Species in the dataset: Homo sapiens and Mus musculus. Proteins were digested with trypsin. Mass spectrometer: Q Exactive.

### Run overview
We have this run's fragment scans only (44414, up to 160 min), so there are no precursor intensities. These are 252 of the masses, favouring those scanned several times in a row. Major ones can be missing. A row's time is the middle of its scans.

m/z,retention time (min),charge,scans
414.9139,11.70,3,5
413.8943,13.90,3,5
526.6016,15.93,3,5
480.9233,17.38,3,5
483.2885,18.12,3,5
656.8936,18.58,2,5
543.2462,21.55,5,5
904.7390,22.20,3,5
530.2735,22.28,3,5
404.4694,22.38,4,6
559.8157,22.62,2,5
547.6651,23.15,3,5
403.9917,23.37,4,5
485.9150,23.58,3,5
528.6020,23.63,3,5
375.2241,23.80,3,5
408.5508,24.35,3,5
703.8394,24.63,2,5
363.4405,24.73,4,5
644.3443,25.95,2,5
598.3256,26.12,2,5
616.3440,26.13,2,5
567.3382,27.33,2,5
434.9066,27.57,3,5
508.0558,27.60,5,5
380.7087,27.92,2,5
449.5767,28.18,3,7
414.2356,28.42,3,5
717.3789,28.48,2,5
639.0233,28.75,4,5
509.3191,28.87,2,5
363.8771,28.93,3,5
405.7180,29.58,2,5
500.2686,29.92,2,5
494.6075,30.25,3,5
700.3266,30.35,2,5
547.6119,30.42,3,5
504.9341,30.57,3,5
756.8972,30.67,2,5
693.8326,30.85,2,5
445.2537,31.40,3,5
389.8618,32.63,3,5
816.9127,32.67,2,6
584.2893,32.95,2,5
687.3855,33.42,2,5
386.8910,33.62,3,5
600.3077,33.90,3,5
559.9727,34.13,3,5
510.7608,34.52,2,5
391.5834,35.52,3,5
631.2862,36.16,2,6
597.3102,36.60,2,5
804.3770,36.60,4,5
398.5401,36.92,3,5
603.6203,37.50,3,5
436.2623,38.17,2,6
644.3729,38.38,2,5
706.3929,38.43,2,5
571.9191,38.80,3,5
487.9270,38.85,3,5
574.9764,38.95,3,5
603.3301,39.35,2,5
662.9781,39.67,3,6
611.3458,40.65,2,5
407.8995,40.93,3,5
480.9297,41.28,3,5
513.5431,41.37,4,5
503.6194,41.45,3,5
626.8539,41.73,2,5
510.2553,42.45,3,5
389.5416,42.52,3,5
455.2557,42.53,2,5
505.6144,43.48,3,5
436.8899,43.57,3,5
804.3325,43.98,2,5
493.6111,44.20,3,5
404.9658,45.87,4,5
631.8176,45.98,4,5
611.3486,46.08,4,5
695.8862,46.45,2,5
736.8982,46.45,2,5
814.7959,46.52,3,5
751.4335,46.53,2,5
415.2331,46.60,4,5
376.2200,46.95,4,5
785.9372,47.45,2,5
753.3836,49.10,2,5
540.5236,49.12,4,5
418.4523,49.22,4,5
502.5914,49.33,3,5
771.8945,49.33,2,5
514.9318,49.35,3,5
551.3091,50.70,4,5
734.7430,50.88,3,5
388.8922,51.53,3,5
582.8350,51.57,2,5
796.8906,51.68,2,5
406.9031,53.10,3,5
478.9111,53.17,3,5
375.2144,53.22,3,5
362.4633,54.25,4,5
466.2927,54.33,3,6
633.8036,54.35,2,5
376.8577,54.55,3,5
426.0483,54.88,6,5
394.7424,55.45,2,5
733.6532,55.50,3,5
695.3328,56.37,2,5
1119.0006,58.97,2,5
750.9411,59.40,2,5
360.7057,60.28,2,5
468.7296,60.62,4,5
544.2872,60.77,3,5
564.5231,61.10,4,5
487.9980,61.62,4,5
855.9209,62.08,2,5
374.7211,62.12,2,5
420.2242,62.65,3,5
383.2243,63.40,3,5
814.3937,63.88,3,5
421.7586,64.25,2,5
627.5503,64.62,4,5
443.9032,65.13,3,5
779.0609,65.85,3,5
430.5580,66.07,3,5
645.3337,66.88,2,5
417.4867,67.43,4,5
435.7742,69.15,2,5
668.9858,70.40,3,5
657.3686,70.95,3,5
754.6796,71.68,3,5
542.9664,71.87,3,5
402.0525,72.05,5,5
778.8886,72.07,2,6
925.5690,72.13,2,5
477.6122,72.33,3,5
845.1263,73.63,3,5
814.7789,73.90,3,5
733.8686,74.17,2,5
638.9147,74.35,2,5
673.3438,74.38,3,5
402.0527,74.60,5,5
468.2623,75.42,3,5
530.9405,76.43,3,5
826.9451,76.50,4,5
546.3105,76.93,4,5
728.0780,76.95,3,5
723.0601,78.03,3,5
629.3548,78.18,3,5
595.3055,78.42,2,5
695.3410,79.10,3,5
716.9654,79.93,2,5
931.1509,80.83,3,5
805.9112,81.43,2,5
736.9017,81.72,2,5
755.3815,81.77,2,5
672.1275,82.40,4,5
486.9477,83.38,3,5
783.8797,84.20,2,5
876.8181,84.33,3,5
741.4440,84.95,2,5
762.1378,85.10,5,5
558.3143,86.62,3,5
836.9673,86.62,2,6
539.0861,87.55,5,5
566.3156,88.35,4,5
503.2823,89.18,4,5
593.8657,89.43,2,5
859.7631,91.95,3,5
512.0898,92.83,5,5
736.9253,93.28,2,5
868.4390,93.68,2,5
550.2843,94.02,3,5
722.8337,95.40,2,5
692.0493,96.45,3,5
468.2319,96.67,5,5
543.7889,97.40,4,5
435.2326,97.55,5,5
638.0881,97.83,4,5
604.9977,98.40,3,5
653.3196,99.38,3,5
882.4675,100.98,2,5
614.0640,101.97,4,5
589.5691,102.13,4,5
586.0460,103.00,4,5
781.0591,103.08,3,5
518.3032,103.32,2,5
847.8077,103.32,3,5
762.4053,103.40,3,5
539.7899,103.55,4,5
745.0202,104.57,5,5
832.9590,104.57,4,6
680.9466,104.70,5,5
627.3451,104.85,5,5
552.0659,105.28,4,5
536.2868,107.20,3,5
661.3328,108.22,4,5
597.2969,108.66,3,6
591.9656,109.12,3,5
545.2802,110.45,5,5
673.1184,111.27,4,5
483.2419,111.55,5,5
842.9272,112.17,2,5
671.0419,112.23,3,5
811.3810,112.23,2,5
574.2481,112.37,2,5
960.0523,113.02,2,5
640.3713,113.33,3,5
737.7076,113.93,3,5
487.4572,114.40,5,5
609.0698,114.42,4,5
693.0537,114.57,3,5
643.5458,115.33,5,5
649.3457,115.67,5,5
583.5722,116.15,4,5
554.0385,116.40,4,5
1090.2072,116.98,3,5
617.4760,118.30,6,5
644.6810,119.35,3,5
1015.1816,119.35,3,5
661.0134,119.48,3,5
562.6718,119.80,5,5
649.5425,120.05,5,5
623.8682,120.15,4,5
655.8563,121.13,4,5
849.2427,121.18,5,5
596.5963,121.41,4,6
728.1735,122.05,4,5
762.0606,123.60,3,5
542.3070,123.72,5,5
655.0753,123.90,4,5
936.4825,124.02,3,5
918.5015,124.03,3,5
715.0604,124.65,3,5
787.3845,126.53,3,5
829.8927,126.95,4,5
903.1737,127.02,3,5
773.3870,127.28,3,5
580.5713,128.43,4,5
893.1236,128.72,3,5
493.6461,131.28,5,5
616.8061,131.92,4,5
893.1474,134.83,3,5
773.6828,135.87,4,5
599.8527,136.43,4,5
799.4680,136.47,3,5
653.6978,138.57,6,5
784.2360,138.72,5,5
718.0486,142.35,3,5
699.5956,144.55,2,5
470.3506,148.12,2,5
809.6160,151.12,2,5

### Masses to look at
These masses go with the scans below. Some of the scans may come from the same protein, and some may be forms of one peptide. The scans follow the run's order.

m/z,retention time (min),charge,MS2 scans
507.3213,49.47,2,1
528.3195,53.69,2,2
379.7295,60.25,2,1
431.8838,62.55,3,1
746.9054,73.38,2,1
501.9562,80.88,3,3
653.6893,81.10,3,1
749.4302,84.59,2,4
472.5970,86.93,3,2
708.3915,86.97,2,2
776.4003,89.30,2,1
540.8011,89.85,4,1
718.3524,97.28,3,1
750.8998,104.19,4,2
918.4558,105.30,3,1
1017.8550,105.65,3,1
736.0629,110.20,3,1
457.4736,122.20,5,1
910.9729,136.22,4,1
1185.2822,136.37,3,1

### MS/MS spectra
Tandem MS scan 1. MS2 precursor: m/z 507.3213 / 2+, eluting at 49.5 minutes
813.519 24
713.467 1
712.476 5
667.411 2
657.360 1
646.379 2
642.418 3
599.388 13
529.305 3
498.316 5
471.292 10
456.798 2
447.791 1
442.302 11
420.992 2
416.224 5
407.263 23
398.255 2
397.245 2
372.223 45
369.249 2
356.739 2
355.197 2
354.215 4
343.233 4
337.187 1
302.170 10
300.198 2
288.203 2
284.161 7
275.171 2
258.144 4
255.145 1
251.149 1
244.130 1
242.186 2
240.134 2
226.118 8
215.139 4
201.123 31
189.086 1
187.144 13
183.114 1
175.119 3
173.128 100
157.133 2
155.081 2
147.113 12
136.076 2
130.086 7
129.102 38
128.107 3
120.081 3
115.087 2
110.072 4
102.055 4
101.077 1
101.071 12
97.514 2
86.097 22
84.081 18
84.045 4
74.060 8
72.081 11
Annotation: Imm-V (72.08), a1 (74.06), Imm-Q-NH3 (84.05), Imm-K-NH3 (84.08), Imm-L/I (86.10), Imm-Q (101.07), y1-H2O (129.10), y1-NH3 (130.09), y1 (147.11), a2 (173.13), b2-H2O (183.11), internal TI-CO (187.14), b2 (201.12), internal TI (215.14), internal PQ (226.12), internal IK (242.19), y2-NH3 (258.14), y2 (275.17), b3-H2O (284.16), y5(2+) (300.20), b3 (302.17), internal TIK (343.23), y3-H2O (354.22), y3-NH3 (355.20), y6(2+) (356.74), y3 (372.22), b4-H2O (397.25), y7-H2O(2+) (398.26), y7(2+) (407.26), internal VTIK (442.30), y8-H2O(2+) (447.79), y8(2+) (456.80), y4 (471.29), prec-H2O(2+) (498.32), y5 (599.39), b6 (642.42), y6 (712.48), y7 (813.52)
Top hit: TVTIKVPQK
Confidence: 99%
Source protein: Aldehyde dehydrogenase X, mitochondrial (ALDH1B1, P30837)

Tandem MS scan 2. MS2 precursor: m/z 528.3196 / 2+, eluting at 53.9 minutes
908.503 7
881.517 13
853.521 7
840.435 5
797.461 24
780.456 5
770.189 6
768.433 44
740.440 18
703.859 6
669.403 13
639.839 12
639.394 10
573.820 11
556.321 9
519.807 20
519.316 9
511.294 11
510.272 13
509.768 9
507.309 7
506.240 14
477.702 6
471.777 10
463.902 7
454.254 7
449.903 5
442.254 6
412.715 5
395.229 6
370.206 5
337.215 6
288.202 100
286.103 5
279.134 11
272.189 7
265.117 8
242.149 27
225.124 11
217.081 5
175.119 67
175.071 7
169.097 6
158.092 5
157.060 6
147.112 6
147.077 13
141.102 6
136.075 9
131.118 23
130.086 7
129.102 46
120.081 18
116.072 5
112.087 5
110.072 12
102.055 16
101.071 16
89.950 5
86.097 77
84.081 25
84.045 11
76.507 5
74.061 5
Annotation: Imm-E-H2O (84.05), Imm-L/I (86.10), Imm-Q (101.07), Imm-E (102.06), Imm-R-NH3 (112.09), y1-NH3 (158.09), y1 (175.12), b2-NH3 (225.12), b2 (242.15), y2 (288.20), b3 (370.21), y7(2+) (471.78), prec-H2O(2+) (519.32), prec-NH3(2+) (519.81), y4-NH3 (556.32), b5 (639.39), y5-NH3 (669.40), a6 (740.44), b6 (768.43), y6-NH3 (797.46), a7 (853.52), b7 (881.52)
Top hit: LQQLRELR
Confidence: 95%
Source protein: NADH dehydrogenase [ubiquinone] 1 beta subcomplex subunit 6 (NDUFB6, O95139)

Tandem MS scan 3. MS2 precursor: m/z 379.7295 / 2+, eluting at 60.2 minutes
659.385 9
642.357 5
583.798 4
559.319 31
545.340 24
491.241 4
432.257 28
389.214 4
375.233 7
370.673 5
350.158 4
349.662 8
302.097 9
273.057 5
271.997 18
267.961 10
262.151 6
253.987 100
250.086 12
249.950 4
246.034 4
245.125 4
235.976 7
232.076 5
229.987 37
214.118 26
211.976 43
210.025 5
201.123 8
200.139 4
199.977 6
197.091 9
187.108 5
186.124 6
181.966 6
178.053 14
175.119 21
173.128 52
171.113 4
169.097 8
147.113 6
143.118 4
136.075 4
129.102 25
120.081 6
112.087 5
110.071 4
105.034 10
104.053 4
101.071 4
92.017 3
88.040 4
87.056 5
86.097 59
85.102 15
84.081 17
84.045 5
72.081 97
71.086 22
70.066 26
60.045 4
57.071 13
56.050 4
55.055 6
Annotation: Imm-S (60.05), Imm-V (72.08), Imm-L/I (86.10), Imm-N (87.06), Imm-R-NH3 (112.09), y1 (175.12), a2 (186.12), b2-NH3 (197.09), b2 (214.12), y2-NH3 (245.13), y2 (262.15), y3 (375.23), y4 (432.26), y5 (545.34), y6-NH3 (642.36), y6 (659.39)
Top hit: VNLGLSR
Confidence: 99%
Source protein: Transmembrane protein 141 (TMEM141, Q96I45)

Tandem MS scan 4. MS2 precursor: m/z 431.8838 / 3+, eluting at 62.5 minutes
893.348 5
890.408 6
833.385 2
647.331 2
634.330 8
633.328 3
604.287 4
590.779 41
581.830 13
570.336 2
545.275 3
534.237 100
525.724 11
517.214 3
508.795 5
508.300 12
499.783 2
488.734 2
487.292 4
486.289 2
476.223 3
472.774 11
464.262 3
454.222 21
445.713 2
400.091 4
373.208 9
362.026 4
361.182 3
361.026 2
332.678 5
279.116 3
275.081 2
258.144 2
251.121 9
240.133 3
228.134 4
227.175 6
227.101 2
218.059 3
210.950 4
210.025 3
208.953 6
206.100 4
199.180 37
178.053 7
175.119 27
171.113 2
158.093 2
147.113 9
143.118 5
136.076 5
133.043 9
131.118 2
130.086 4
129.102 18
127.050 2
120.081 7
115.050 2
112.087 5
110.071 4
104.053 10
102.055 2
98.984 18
Annotation: Imm-E (102.06), Imm-R-NH3 (112.09), internal GG (115.05), Imm-F (120.08), Imm-C(cam) (133.04), y1-NH3 (158.09), y1 (175.12), a2 (199.18), internal C[+57.0215]G (218.06), b2 (227.18), internal C[+57.0215]GG (275.08), y5(2+) (332.68), y3 (361.18), y8-NH3(2+) (445.71), y8(2+) (454.22), y9-NH3(2+) (525.72), y9(2+) (534.24), y10(2+) (590.78), y5-NH3 (647.33), y7-NH3 (833.39), y8-NH3 (890.41)
Top hit: LLC[+57.0215]GGERFGER
Confidence: 99%
Source protein: Aldehyde dehydrogenase X, mitochondrial (ALDH1B1, P30837)

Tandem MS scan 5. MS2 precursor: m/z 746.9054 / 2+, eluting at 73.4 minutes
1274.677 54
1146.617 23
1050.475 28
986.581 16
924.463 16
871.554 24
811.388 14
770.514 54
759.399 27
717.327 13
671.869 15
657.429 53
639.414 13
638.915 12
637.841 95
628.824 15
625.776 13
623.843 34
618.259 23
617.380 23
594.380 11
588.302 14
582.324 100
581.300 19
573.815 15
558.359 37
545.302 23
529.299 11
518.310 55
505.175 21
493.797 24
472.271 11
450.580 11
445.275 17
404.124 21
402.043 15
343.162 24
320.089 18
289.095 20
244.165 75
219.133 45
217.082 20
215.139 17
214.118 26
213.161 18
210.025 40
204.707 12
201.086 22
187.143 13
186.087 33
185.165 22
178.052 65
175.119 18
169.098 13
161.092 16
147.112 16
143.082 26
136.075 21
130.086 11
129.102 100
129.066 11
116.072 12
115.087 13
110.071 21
Annotation: a2 (161.09), y2 (219.13), internal CGQ (289.10), internal TDC (320.09), internal DCGQ (404.12), b4 (445.28), b9(2+) (493.80), b10(2+) (545.30), b5 (558.36), b11(2+) (573.82), b12(2+) (637.84), b6-H2O (639.41), b6 (657.43), b7 (770.51), b8 (871.55), b9 (986.58), b11 (1146.62), b12 (1274.68)
Top hit: TSKKIVITDCGQLS
Confidence: 99%
Source protein: Peptidyl-prolyl cis-trans isomerase F, mitochondrial (PPIF, P30405)

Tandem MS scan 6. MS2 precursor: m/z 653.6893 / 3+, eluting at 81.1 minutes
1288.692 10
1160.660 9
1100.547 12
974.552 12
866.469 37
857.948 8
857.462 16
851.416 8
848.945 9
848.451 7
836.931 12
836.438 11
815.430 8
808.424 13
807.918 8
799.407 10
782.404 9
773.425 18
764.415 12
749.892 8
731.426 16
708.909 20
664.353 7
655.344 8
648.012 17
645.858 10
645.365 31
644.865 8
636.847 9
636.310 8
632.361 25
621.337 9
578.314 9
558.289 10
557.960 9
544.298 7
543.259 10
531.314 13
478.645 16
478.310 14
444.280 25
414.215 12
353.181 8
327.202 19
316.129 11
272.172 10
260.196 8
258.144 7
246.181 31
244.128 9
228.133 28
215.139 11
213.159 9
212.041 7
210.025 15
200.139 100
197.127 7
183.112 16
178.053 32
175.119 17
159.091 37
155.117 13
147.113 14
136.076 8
Annotation: Imm-W (159.09), a2 (200.14), b2 (228.13), internal DK (244.13), y2 (246.18), internal EK (258.14), internal WE (316.13), internal PTK (327.20), b3 (414.22), y4 (444.28), y5 (531.31), b4 (543.26), y6 (632.36), y12(2+) (644.87), prec-NH3(3+) (648.01), b11-H2O(2+) (655.34), b11(2+) (664.35), y13(2+) (708.91), y7 (731.43), b13-NH3(2+) (749.89), y14-H2O(2+) (764.42), y14(2+) (773.43), b6 (799.41), b15-H2O(2+) (848.45), b15-NH3(2+) (848.95), y15-H2O(2+) (857.46), y15-NH3(2+) (857.95), y15(2+) (866.47), y9 (974.55), b9 (1100.55), y11 (1160.66), y12 (1288.69)
Top hit: NLWEKQSVDKVTSPTKV
Confidence: 99%
Source protein: Caldesmon (CALD1, Q05682)

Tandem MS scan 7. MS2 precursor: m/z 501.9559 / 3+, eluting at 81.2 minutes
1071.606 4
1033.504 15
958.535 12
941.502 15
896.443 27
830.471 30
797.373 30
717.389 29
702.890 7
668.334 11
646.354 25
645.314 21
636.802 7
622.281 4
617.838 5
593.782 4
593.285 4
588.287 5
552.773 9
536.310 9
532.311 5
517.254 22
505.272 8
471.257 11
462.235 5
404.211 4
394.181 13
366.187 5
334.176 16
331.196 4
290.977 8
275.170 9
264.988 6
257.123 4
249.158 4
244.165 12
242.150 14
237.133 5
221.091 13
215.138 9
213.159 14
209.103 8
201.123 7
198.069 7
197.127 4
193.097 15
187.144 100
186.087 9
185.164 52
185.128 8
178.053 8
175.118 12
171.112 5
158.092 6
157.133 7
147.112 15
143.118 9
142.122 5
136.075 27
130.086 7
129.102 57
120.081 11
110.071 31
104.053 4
Annotation: y1-H2O (129.10), y1-NH3 (130.09), Imm-Y (136.08), y1 (147.11), a2 (185.16), y2-NH3 (201.12), b2 (213.16), y3 (275.17), internal LGY (334.18), y4 (404.21), internal GYIQ (462.24), y9-NH3(2+) (471.26), y5 (532.31), y10(2+) (536.31), y11(2+) (617.84), y12(2+) (646.35), y13(2+) (702.89), y7 (717.39), y8 (830.47), y9-NH3 (941.50), y9 (958.54), y10 (1071.61)
Top hit: VLGYIQLGQKEGAK
Confidence: 99%
Source protein: Aldehyde dehydrogenase X, mitochondrial (ALDH1B1, P30837)

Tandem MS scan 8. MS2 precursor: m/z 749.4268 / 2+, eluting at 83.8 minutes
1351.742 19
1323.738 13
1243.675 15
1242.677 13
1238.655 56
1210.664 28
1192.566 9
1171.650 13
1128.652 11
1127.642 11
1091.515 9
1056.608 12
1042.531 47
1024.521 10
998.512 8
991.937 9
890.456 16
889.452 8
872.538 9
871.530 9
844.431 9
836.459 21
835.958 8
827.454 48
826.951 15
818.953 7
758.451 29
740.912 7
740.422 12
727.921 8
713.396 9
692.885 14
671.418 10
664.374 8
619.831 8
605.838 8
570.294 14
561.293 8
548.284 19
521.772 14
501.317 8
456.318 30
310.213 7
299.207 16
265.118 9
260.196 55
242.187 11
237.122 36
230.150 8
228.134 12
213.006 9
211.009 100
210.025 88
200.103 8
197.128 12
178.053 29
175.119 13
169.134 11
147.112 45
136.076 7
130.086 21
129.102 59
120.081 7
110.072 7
Annotation: y1-H2O (129.10), y1-NH3 (130.09), y1 (147.11), b3 (228.13), y2-H2O (242.19), y2 (260.20), internal PVI (310.21), y4 (456.32), b10(2+) (521.77), b11-H2O(2+) (561.29), b11(2+) (570.29), b12(2+) (619.83), y12(2+) (664.37), y13(2+) (692.89), b7 (713.40), prec-H2O(2+) (740.42), prec-NH3(2+) (740.91), b8 (844.43), b10-H2O (1024.52), b10 (1042.53), y10 (1171.65), a12 (1210.66), b12 (1238.66), a13 (1323.74), b13 (1351.74)
Top hit: IGGVTERMPTPVIK
Confidence: 99%
Source protein: Fumarate hydratase, mitochondrial (FH, P07954)

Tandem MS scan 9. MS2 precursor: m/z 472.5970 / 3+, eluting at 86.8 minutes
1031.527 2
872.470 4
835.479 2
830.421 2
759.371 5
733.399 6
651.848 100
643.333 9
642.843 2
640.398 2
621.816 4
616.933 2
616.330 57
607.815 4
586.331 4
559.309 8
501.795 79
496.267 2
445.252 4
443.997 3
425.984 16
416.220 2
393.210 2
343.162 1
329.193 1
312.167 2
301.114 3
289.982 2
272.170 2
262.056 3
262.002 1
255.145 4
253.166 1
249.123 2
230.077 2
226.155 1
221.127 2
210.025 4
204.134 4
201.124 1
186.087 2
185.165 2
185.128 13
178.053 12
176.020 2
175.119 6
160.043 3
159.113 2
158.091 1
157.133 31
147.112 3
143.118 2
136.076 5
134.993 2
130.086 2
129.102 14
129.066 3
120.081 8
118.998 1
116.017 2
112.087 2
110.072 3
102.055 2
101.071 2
Annotation: Imm-R-NH3 (112.09), Imm-F (120.08), a2 (157.13), y1-NH3 (158.09), y1 (175.12), b2 (185.13), internal AN (186.09), internal ND (230.08), y2-NH3 (255.15), y2 (272.17), internal AND (301.11), y3-NH3 (312.17), y3 (329.19), internal NDI (343.16), y4 (416.22), y8(2+) (445.25), y9(2+) (501.80), y10(2+) (559.31), y6 (586.33), y11-NH3(2+) (607.82), y11(2+) (616.33), y12-H2O(2+) (642.84), y12-NH3(2+) (643.33), y12(2+) (651.85), y7 (733.40), y8-NH3 (872.47)
Top hit: IANDIRFLGSGPR
Confidence: 99%
Source protein: Fumarate hydratase, mitochondrial (FH, P07954)

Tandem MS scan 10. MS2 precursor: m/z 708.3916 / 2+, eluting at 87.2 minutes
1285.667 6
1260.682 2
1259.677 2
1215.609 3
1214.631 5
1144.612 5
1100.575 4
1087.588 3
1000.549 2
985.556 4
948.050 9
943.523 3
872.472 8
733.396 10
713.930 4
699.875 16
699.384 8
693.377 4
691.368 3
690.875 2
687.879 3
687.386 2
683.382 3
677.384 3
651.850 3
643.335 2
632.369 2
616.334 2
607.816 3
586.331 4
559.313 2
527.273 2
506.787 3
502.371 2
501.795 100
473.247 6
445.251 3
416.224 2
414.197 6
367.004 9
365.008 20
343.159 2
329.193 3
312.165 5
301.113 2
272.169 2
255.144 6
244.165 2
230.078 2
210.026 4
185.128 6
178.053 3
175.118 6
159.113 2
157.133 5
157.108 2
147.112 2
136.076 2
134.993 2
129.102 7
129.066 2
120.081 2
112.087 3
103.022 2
The same neutral mass as scan 9, in a different charge state and at about the same time. Shared peaks include that scan's y4, y6, y7, y8(2+), y9(2+), y10(2+), y11(2+) and y12(2+).
Annotation: Imm-R-NH3 (112.09), Imm-F (120.08), y1-H2O (157.11), a2 (157.13), y1 (175.12), b2 (185.13), internal ND (230.08), y2-NH3 (255.14), y2 (272.17), internal AND (301.11), y3-NH3 (312.17), y3 (329.19), internal NDI (343.16), b4 (414.20), y4 (416.22), y8(2+) (445.25), y5 (473.25), y9(2+) (501.80), b5 (527.27), y10(2+) (559.31), y6 (586.33), y11-NH3(2+) (607.82), y11(2+) (616.33), y12-NH3(2+) (643.34), y12(2+) (651.85), b6 (683.38), prec-H2O(2+) (699.38), prec-NH3(2+) (699.88), y7 (733.40), y8-NH3 (872.47), b8 (943.52), y9-NH3 (985.56), b9 (1000.55), b10 (1087.59), y10-NH3 (1100.58), b11 (1144.61), y11-NH3 (1214.63), y12-NH3 (1285.67)
Top hit: IANDIRFLGSGPR
Confidence: 99%
Source protein: Fumarate hydratase, mitochondrial (FH, P07954)

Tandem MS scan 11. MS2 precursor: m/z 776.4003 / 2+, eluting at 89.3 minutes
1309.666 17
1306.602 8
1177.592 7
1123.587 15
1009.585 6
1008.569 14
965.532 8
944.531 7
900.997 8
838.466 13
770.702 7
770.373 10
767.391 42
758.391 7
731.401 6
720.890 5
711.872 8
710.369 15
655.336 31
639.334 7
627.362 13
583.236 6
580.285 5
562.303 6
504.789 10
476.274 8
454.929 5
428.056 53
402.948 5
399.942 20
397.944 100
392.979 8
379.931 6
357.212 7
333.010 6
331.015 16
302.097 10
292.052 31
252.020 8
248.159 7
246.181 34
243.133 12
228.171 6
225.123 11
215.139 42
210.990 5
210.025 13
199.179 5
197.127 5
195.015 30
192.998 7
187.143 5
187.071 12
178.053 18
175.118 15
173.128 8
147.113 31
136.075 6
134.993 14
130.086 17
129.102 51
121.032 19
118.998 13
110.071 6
Annotation: y1-H2O (129.10), y1-NH3 (130.09), Imm-Y (136.08), y1 (147.11), a2 (215.14), b2-H2O (225.12), y2-H2O (228.17), b2 (243.13), y2 (246.18), internal GED (302.10), y3-H2O (357.21), y4 (476.27), y9(2+) (504.79), y10(2+) (562.30), b11-H2O(2+) (580.29), b6-H2O (583.24), y5 (639.33), y12(2+) (655.34), y6 (710.37), y13(2+) (711.87), prec-H2O(2+) (767.39), y7 (838.47), y9 (1008.57), y10 (1123.59), b11 (1177.59), b12 (1306.60), y12 (1309.67)
Top hit: ELGEDGLKAYTEVK
Confidence: 99%
Source protein: Aldehyde dehydrogenase X, mitochondrial (ALDH1B1, P30837)

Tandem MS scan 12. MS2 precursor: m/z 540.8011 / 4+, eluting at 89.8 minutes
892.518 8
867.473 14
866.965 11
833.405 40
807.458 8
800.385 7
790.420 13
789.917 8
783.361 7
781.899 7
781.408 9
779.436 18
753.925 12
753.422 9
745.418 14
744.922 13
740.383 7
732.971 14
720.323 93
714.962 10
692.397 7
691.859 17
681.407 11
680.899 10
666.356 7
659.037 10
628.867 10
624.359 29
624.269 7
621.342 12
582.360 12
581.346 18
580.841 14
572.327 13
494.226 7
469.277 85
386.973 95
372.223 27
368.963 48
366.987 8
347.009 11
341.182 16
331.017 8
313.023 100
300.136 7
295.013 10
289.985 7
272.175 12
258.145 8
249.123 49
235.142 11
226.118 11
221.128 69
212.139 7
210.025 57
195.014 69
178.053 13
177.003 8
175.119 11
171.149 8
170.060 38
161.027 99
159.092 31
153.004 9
Annotation: Imm-W (159.09), y4(2+) (235.14), y2-NH3 (258.15), a2 (272.18), y3 (372.22), y4 (469.28), y10-NH3(2+) (572.33), y10(2+) (580.84), y10(2+) M+1 (581.35), y5 (582.36), y11(2+) (624.36), y12(2+) (680.90), b11(2+) (691.86), b12(2+) (740.38), y13(2+) (745.42), b13-NH3(2+) (781.41), b6-NH3 (783.36), b13(2+) (789.92), b13(2+) M+1 (790.42), b6 (800.39), y15(2+) (866.97), y15(2+) M+1 (867.47)
Top hit: WLKDQELSPREPVLPPQK
Confidence: 99%
Source protein: NADH dehydrogenase [ubiquinone] 1 beta subcomplex subunit 6 (NDUFB6, O95139)

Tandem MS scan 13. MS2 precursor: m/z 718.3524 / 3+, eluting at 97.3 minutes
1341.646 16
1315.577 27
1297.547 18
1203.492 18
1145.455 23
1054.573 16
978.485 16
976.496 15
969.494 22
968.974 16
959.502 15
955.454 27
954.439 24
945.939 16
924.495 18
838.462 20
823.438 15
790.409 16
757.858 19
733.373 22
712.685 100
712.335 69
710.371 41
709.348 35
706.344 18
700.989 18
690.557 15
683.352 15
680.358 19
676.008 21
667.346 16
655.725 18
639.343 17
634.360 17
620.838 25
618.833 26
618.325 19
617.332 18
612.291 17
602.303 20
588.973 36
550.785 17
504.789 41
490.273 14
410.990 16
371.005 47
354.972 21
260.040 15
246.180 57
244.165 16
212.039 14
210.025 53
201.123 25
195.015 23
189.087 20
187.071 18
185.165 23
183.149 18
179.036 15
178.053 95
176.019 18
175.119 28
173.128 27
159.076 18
Annotation: a2 (189.09), y2 (246.18), y9(2+) (504.79), y5 (639.34), y6 (710.37), prec-H2O(3+) (712.34), prec-NH3(3+) (712.69), b15(2+) (757.86), y7 (838.46), b18-NH3(2+) (945.94), b18(2+) (954.44), y18(2+) (968.97), b11 (1145.46), b13-H2O (1297.55), b13 (1315.58)
Top hit: ESGN[+0.9840]GRELGEDGLKAYTEVK
Confidence: 35%
Other possibilities: anything else (confidence 65%)
Source protein: Aldehyde dehydrogenase X, mitochondrial (ALDH1B1, P30837), if the peptide is right

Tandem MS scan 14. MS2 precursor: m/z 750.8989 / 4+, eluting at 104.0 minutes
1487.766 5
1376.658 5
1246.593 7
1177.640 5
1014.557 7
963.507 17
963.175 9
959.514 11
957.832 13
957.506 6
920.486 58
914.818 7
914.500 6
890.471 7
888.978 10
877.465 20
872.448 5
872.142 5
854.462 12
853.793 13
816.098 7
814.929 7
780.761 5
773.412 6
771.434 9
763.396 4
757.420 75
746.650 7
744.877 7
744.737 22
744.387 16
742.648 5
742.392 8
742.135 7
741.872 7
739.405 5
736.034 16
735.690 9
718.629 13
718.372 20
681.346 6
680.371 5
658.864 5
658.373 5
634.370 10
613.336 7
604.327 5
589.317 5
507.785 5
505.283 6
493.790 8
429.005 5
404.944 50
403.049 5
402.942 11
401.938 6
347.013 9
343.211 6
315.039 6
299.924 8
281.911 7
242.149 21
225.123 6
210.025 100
Annotation: b2-NH3 (225.12), b2 (242.15), y9(2+) (493.79), y14(3+) (505.28), b10-H2O(2+) (604.33), b10(2+) (613.34), y12(2+) (658.37), b12(2+) (744.39), prec-NH3(4+) (746.65), y14(2+) (757.42), y15(2+) (814.93), y21(3+) (816.10), y22(3+) (853.79), y23(3+) (877.47), y24(3+) (920.49), y25(3+) (963.18), y25(3+) M+1 (963.51), b12 (1487.77)
Top hit: LQEALERQKEFDPTITDASLSLPSRR
Confidence: 90%
Source protein: Caldesmon (CALD1, Q05682)
Another precursor seems to contribute: KLSRADLTEYLSTHYKAPR, charge 3, m/z 750.41; its peaks: y3 (343.21), y5 (634.37), y6 (771.43), y8 (959.51), b9 (1014.56)

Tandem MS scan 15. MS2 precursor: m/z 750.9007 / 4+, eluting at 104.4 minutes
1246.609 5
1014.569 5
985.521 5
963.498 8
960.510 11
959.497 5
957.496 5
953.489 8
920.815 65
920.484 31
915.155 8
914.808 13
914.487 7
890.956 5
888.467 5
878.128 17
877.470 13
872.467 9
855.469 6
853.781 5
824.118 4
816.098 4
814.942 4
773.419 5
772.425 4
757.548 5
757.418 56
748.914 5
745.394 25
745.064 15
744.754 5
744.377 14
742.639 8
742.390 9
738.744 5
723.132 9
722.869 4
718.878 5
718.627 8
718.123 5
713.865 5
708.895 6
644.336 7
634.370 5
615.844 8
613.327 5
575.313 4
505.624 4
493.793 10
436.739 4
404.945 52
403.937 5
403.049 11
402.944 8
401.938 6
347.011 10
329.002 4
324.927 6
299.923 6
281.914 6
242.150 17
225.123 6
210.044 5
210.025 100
Same precursor as scan 14 and at about the same time. Shared peaks include scan 14's b12(2+), y9(2+), y14(2+), y15(2+), y21(3+), y22(3+), y23(3+) and y24(3+).
Annotation: b2-NH3 (225.12), b2 (242.15), y9(2+) (493.79), b10(2+) (613.33), y13(2+) (708.90), b12(2+) (744.38), y14-NH3(2+) (748.91), y14(2+) (757.42), y15(2+) (814.94), y21(3+) (816.10), y22(3+) (853.78), y23(3+) (877.47), y16(2+) (888.47), b15-H2O(2+) (890.96), y24(3+) (920.48), y24(3+) M+1 (920.82)
Top hit: LQEALERQKEFDPTITDASLSLPSRR
Confidence: 90%
Source protein: Caldesmon (CALD1, Q05682)

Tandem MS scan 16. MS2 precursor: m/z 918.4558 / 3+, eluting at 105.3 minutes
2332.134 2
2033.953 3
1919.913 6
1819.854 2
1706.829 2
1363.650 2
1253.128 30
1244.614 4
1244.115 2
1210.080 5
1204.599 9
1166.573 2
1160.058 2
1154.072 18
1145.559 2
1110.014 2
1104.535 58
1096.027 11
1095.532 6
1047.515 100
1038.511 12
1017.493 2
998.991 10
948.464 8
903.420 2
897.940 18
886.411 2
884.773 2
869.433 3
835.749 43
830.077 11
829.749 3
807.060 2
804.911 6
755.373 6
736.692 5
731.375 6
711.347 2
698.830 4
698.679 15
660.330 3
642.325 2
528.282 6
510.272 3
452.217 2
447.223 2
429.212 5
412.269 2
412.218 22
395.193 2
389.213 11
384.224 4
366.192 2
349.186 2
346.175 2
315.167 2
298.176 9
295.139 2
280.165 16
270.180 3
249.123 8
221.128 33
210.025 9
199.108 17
Annotation: internal PT (199.11), a2 (221.13), b2 (249.12), internal VIG (270.18), internal PTV-H2O (280.17), internal PTV (298.18), internal TVN (315.17), b3 (346.18), y6(2+) (366.19), y3 (389.21), internal PTVN (412.22), b4-H2O (429.21), b4 (447.22), y8(2+) (452.22), b5-H2O (528.28), b6-H2O (642.33), b6 (660.33), y13(2+) (698.83), y6 (731.38), y14(2+) (755.37), y15(2+) (804.91), y24(3+) (835.75), y16(2+) (869.43), y25(3+) (884.77), y8-NH3 (886.41), y17(2+) (897.94), y8 (903.42), y18(2+) (948.46), y19(2+) (998.99), y20-H2O(2+) (1038.51), y20(2+) (1047.52), y21-H2O(2+) (1095.53), y21-NH3(2+) (1096.03), y21(2+) (1104.54), b11 (1145.56), y22(2+) (1154.07), y23(2+) (1204.60), y24-H2O(2+) (1244.12), b12 (1244.61), y24(2+) (1253.13)
Top hit: TFPTVNPTTGEVIGHVAEGDRADVDR
Confidence: 99%
Source protein: Aldehyde dehydrogenase X, mitochondrial (ALDH1B1, P30837)

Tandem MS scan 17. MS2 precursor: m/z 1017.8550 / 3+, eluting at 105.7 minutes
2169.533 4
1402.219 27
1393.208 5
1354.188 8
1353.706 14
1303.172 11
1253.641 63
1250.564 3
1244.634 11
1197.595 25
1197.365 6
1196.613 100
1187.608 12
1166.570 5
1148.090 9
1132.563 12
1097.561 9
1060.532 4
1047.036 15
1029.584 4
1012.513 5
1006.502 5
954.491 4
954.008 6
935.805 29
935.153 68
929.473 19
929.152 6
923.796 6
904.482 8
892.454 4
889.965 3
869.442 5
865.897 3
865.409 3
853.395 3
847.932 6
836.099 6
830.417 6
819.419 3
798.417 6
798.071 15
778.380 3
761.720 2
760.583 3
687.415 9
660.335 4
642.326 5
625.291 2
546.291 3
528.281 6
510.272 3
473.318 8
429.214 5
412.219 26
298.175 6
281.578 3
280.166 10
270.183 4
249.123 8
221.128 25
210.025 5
Against scan 16, this peptide measures about 298.20 Da heavier. Shared peaks include that scan's b2, b6 and b12. Shifted by that mass, divided by the ion's charge: scan 16's y3 to 687.42 (y6 here), y6 to 1029.58 (y9 here), y13(2+) to 847.93 (y16(2+) here), y14(2+) to 904.48 (y17(2+) here), y15(2+) to 954.01 (y18(2+) here).
Annotation: a2 (221.13), b2 (249.12), internal VIG (270.18), internal PTV-H2O (280.17), internal PTV (298.18), internal PTVN (412.22), b4-H2O (429.21), y4 (473.32), b5-H2O (528.28), b5 (546.29), b6-H2O (642.33), b6 (660.34), y6 (687.42), y15(2+) (819.42), y16(2+) (847.93), y17(2+) (904.48), y27(3+) (935.15), y18(2+) (954.01), b19(2+) (954.49), y9 (1029.58), y20(2+) (1047.04), y21(2+) (1097.56), y22(2+) (1148.09), y23-H2O(2+) (1187.61), y23(2+) (1196.61), b12 (1244.63), y24(2+) (1253.64), y25(2+) (1303.17), y26(2+) (1353.71), y27-H2O(2+) (1393.21), y27(2+) (1402.22)
Top hit: TFPTVNPTTGEVIGHVAEGDRADVDRAVK
Confidence: 99%
Source protein: Aldehyde dehydrogenase X, mitochondrial (ALDH1B1, P30837)

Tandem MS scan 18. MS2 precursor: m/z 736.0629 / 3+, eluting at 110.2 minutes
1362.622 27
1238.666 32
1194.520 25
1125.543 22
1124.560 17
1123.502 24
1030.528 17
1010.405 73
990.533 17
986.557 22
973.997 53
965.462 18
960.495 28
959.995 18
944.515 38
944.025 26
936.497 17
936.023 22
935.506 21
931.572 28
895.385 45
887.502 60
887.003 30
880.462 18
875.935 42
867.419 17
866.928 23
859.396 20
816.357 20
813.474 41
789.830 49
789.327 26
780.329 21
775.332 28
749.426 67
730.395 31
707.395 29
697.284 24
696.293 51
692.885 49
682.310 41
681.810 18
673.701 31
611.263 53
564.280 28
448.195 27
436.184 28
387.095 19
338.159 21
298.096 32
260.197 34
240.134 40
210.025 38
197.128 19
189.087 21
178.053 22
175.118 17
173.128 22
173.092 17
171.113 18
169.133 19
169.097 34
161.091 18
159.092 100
Compared with scan 8, the neutral mass is about 708.33 Da heavier. Recurring here: scan 8's y2 and y13(2+). Shifted by that mass, divided by the ion's charge: scan 8's b10(2+) to 875.94 (b16(2+) here), b12(2+) to 974.00 (b18(2+) here).
Annotation: a2 (161.09), b2 (189.09), y2 (260.20), y13(2+) (692.89), y14(2+) (749.43), y15(2+) (813.47), b16-H2O(2+) (866.93), b16-NH3(2+) (867.42), b16(2+) (875.94), y16(2+) (887.00), y16(2+) M+1 (887.50), y17-NH3(2+) (935.51), y17(2+) (944.03), b18(2+) (974.00), b19(2+) (1030.53)
Top hit: STMNFKIGGVTERMPTPVIK
Confidence: 90%
Source protein: Fumarate hydratase, mitochondrial (FH, P07954)

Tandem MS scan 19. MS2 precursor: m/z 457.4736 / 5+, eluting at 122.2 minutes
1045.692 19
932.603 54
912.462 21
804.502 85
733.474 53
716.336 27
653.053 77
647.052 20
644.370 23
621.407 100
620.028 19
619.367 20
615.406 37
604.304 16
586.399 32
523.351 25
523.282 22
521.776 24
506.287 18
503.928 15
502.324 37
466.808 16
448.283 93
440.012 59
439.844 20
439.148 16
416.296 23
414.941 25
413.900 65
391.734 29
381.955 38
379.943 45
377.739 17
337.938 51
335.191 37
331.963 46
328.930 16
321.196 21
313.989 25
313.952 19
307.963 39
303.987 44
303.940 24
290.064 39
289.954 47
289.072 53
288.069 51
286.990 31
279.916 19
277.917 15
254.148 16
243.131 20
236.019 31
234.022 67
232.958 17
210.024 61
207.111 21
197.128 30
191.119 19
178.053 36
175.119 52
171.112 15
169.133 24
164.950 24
Relative to scan 8, the neutral mass is about 785.49 Da heavier. The peaks in common include scan 8's b10(2+). Shifted by that mass: scan 8's y1 to 932.60 (y8 here), y2 to 1045.69 (y9 here).
Annotation: b2 (171.11), y1 (175.12), y3 (416.30), y12(3+) (448.28), y8(2+) (466.81), b10(2+) (521.78), y9(2+) (523.35), y5 (586.40), y16(3+) (619.37), y11(2+) (621.41), y17(3+) (653.05), y6 (733.47), y7 (804.50), y8 (932.60), y9 (1045.69)
Top hit: IGGVTERMPTPVIKAFGILKR
Confidence: 99%
Source protein: Fumarate hydratase, mitochondrial (FH, P07954)

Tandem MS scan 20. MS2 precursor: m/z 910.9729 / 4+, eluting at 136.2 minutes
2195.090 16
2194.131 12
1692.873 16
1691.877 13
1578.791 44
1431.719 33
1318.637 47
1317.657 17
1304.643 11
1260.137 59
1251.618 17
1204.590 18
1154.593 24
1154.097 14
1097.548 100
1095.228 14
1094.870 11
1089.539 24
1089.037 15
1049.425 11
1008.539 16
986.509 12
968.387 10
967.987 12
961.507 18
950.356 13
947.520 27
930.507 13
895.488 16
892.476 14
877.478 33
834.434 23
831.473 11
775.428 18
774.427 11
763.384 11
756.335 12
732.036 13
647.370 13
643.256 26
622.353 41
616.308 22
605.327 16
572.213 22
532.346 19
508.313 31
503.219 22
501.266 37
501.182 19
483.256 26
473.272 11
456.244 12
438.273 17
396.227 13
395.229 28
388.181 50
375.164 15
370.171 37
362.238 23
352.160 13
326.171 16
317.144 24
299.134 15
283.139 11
Annotation: b4-H2O (299.13), b4 (317.14), internal PDI (326.17), y3 (362.24), b5-H2O (370.17), internal PYN (375.16), b5 (388.18), internal LPSP (395.23), internal PILN (438.27), a6 (473.27), b6-H2O (483.26), b6 (501.27), internal PSPIL (508.31), y5 (532.35), internal PYNQL (616.31), internal PSPILN (622.35), y6 (647.37), y18(3+) (732.04), y7 (775.43), b10-H2O (877.48), b10 (895.49), y8 (961.51), y18-NH3(2+) (1089.04), y18-NH3(2+) M+1 (1089.54), y18(2+) (1097.55), y19(2+) (1154.10), y19(2+) M+1 (1154.59), y10 (1204.59), y21-NH3(2+) (1251.62), y21(2+) (1260.14), b14-NH3 (1317.66), y11 (1318.64), y12 (1431.72), y13 (1578.79), y14 (1691.88), y14 M+1 (1692.87)
Top hit: SSAAALPSPILNPDIPYNQLFINNEWQDAVSKK
Confidence: 99%
Source protein: Aldehyde dehydrogenase X, mitochondrial (ALDH1B1, P30837)

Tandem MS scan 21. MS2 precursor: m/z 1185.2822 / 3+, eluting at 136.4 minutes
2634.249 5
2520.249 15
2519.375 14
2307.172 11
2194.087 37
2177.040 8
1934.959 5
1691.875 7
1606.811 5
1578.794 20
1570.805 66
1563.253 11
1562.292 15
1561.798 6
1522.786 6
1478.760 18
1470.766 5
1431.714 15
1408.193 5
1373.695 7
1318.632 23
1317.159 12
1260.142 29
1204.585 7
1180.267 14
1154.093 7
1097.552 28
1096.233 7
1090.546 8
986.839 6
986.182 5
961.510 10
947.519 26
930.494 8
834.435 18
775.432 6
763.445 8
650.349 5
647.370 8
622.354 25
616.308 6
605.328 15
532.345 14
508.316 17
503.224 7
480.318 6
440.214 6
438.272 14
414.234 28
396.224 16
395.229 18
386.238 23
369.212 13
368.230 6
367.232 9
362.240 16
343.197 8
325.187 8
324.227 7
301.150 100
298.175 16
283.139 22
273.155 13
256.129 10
Relative to scan 20, this peptide measures about 87.04 Da lighter. Recurring here: scan 20's y10, y11, y12, y13, y14, y18(2+), y19(2+) and y21(2+). Moved by the same mass: scan 20's b5 to 301.15 (b4 here), b6 to 414.23 (b5 here).
Annotation: a4 (273.16), b4-H2O (283.14), internal LPS (298.18), b4 (301.15), internal PIL (324.23), internal LNP (325.19), y3 (362.24), internal ALPS (369.21), a5 (386.24), internal LPSP (395.23), b5-H2O (396.22), b5 (414.23), internal PILN (438.27), internal LNPD (440.21), internal PYNQ (503.22), internal PSPIL (508.32), y5 (532.35), internal PYNQL (616.31), internal PSPILN (622.35), y6 (647.37), internal PILNPD (650.35), y7 (775.43), y8 (961.51), y9 (1090.55), y18(2+) (1097.55), y19(2+) (1154.09), y10 (1204.59), y21(2+) (1260.14), y22(2+) (1317.16), y11 (1318.63), y23(2+) (1373.70), y12 (1431.71), y25(2+) (1478.76), y27-H2O(2+) (1561.80), y27-NH3(2+) (1562.29), y27(2+) (1570.81), y13 (1578.79), y14 (1691.88), y18-NH3 (2177.04), y18 (2194.09), y19 (2307.17)
Top hit: SAAALPSPILNPDIPYNQLFINNEWQDAVSKK
Confidence: 99%
Source protein: Aldehyde dehydrogenase X, mitochondrial (ALDH1B1, P30837)

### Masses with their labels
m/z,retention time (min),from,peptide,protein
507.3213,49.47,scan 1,TVTIKVPQK,ALDH1B1
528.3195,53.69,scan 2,LQQLRELR,NDUFB6
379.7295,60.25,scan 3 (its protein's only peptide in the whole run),VNLGLSR,TMEM141 (rests on one peptide)
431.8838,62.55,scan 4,LLC[+57.0215]GGERFGER,ALDH1B1
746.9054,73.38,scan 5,TSKKIVITDCGQLS,PPIF
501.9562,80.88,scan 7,VLGYIQLGQKEGAK,ALDH1B1
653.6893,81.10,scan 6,NLWEKQSVDKVTSPTKV,CALD1
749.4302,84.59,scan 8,IGGVTERMPTPVIK,FH
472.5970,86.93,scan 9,IANDIRFLGSGPR,FH
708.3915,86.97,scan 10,IANDIRFLGSGPR,FH
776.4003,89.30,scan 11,ELGEDGLKAYTEVK,ALDH1B1
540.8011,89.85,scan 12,WLKDQELSPREPVLPPQK,NDUFB6
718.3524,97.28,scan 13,ESGN[+0.9840]GRELGEDGLKAYTEVK (only a guess),"ALDH1B1, if the peptide is right"
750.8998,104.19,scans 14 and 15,LQEALERQKEFDPTITDASLSLPSRR,CALD1
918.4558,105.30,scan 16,TFPTVNPTTGEVIGHVAEGDRADVDR,ALDH1B1
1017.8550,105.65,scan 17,TFPTVNPTTGEVIGHVAEGDRADVDRAVK,ALDH1B1
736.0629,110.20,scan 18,STMNFKIGGVTERMPTPVIK,FH
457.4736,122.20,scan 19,IGGVTERMPTPVIKAFGILKR,FH
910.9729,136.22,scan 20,SSAAALPSPILNPDIPYNQLFINNEWQDAVSKK,ALDH1B1
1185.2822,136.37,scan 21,SAAALPSPILNPDIPYNQLFINNEWQDAVSKK,ALDH1B1

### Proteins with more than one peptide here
- Scans 1, 4, 7, 11, 16, 17, 20 and 21: 8 peptides of Aldehyde dehydrogenase X, mitochondrial (ALDH1B1, P30837). These scans cover residues 20-81, 370-394 and 493-515 of its 517 residues. Scan 13 may belong here too.
- Scans 2 and 12: 2 peptides of NADH dehydrogenase [ubiquinone] 1 beta subcomplex subunit 6 (NDUFB6, O95139). These scans cover residues 12-19 and 22-39 of its 128 residues.
- Scans 6, 14 and 15: 2 peptides of Caldesmon (CALD1, Q05682). These scans cover residues 111-136 and 777-793 of its 793 residues.
- Scans 8, 9, 10, 18 and 19: 4 peptides of Fumarate hydratase, mitochondrial (FH, P07954). These scans cover residues 75-101 and 338-350 of its 510 residues.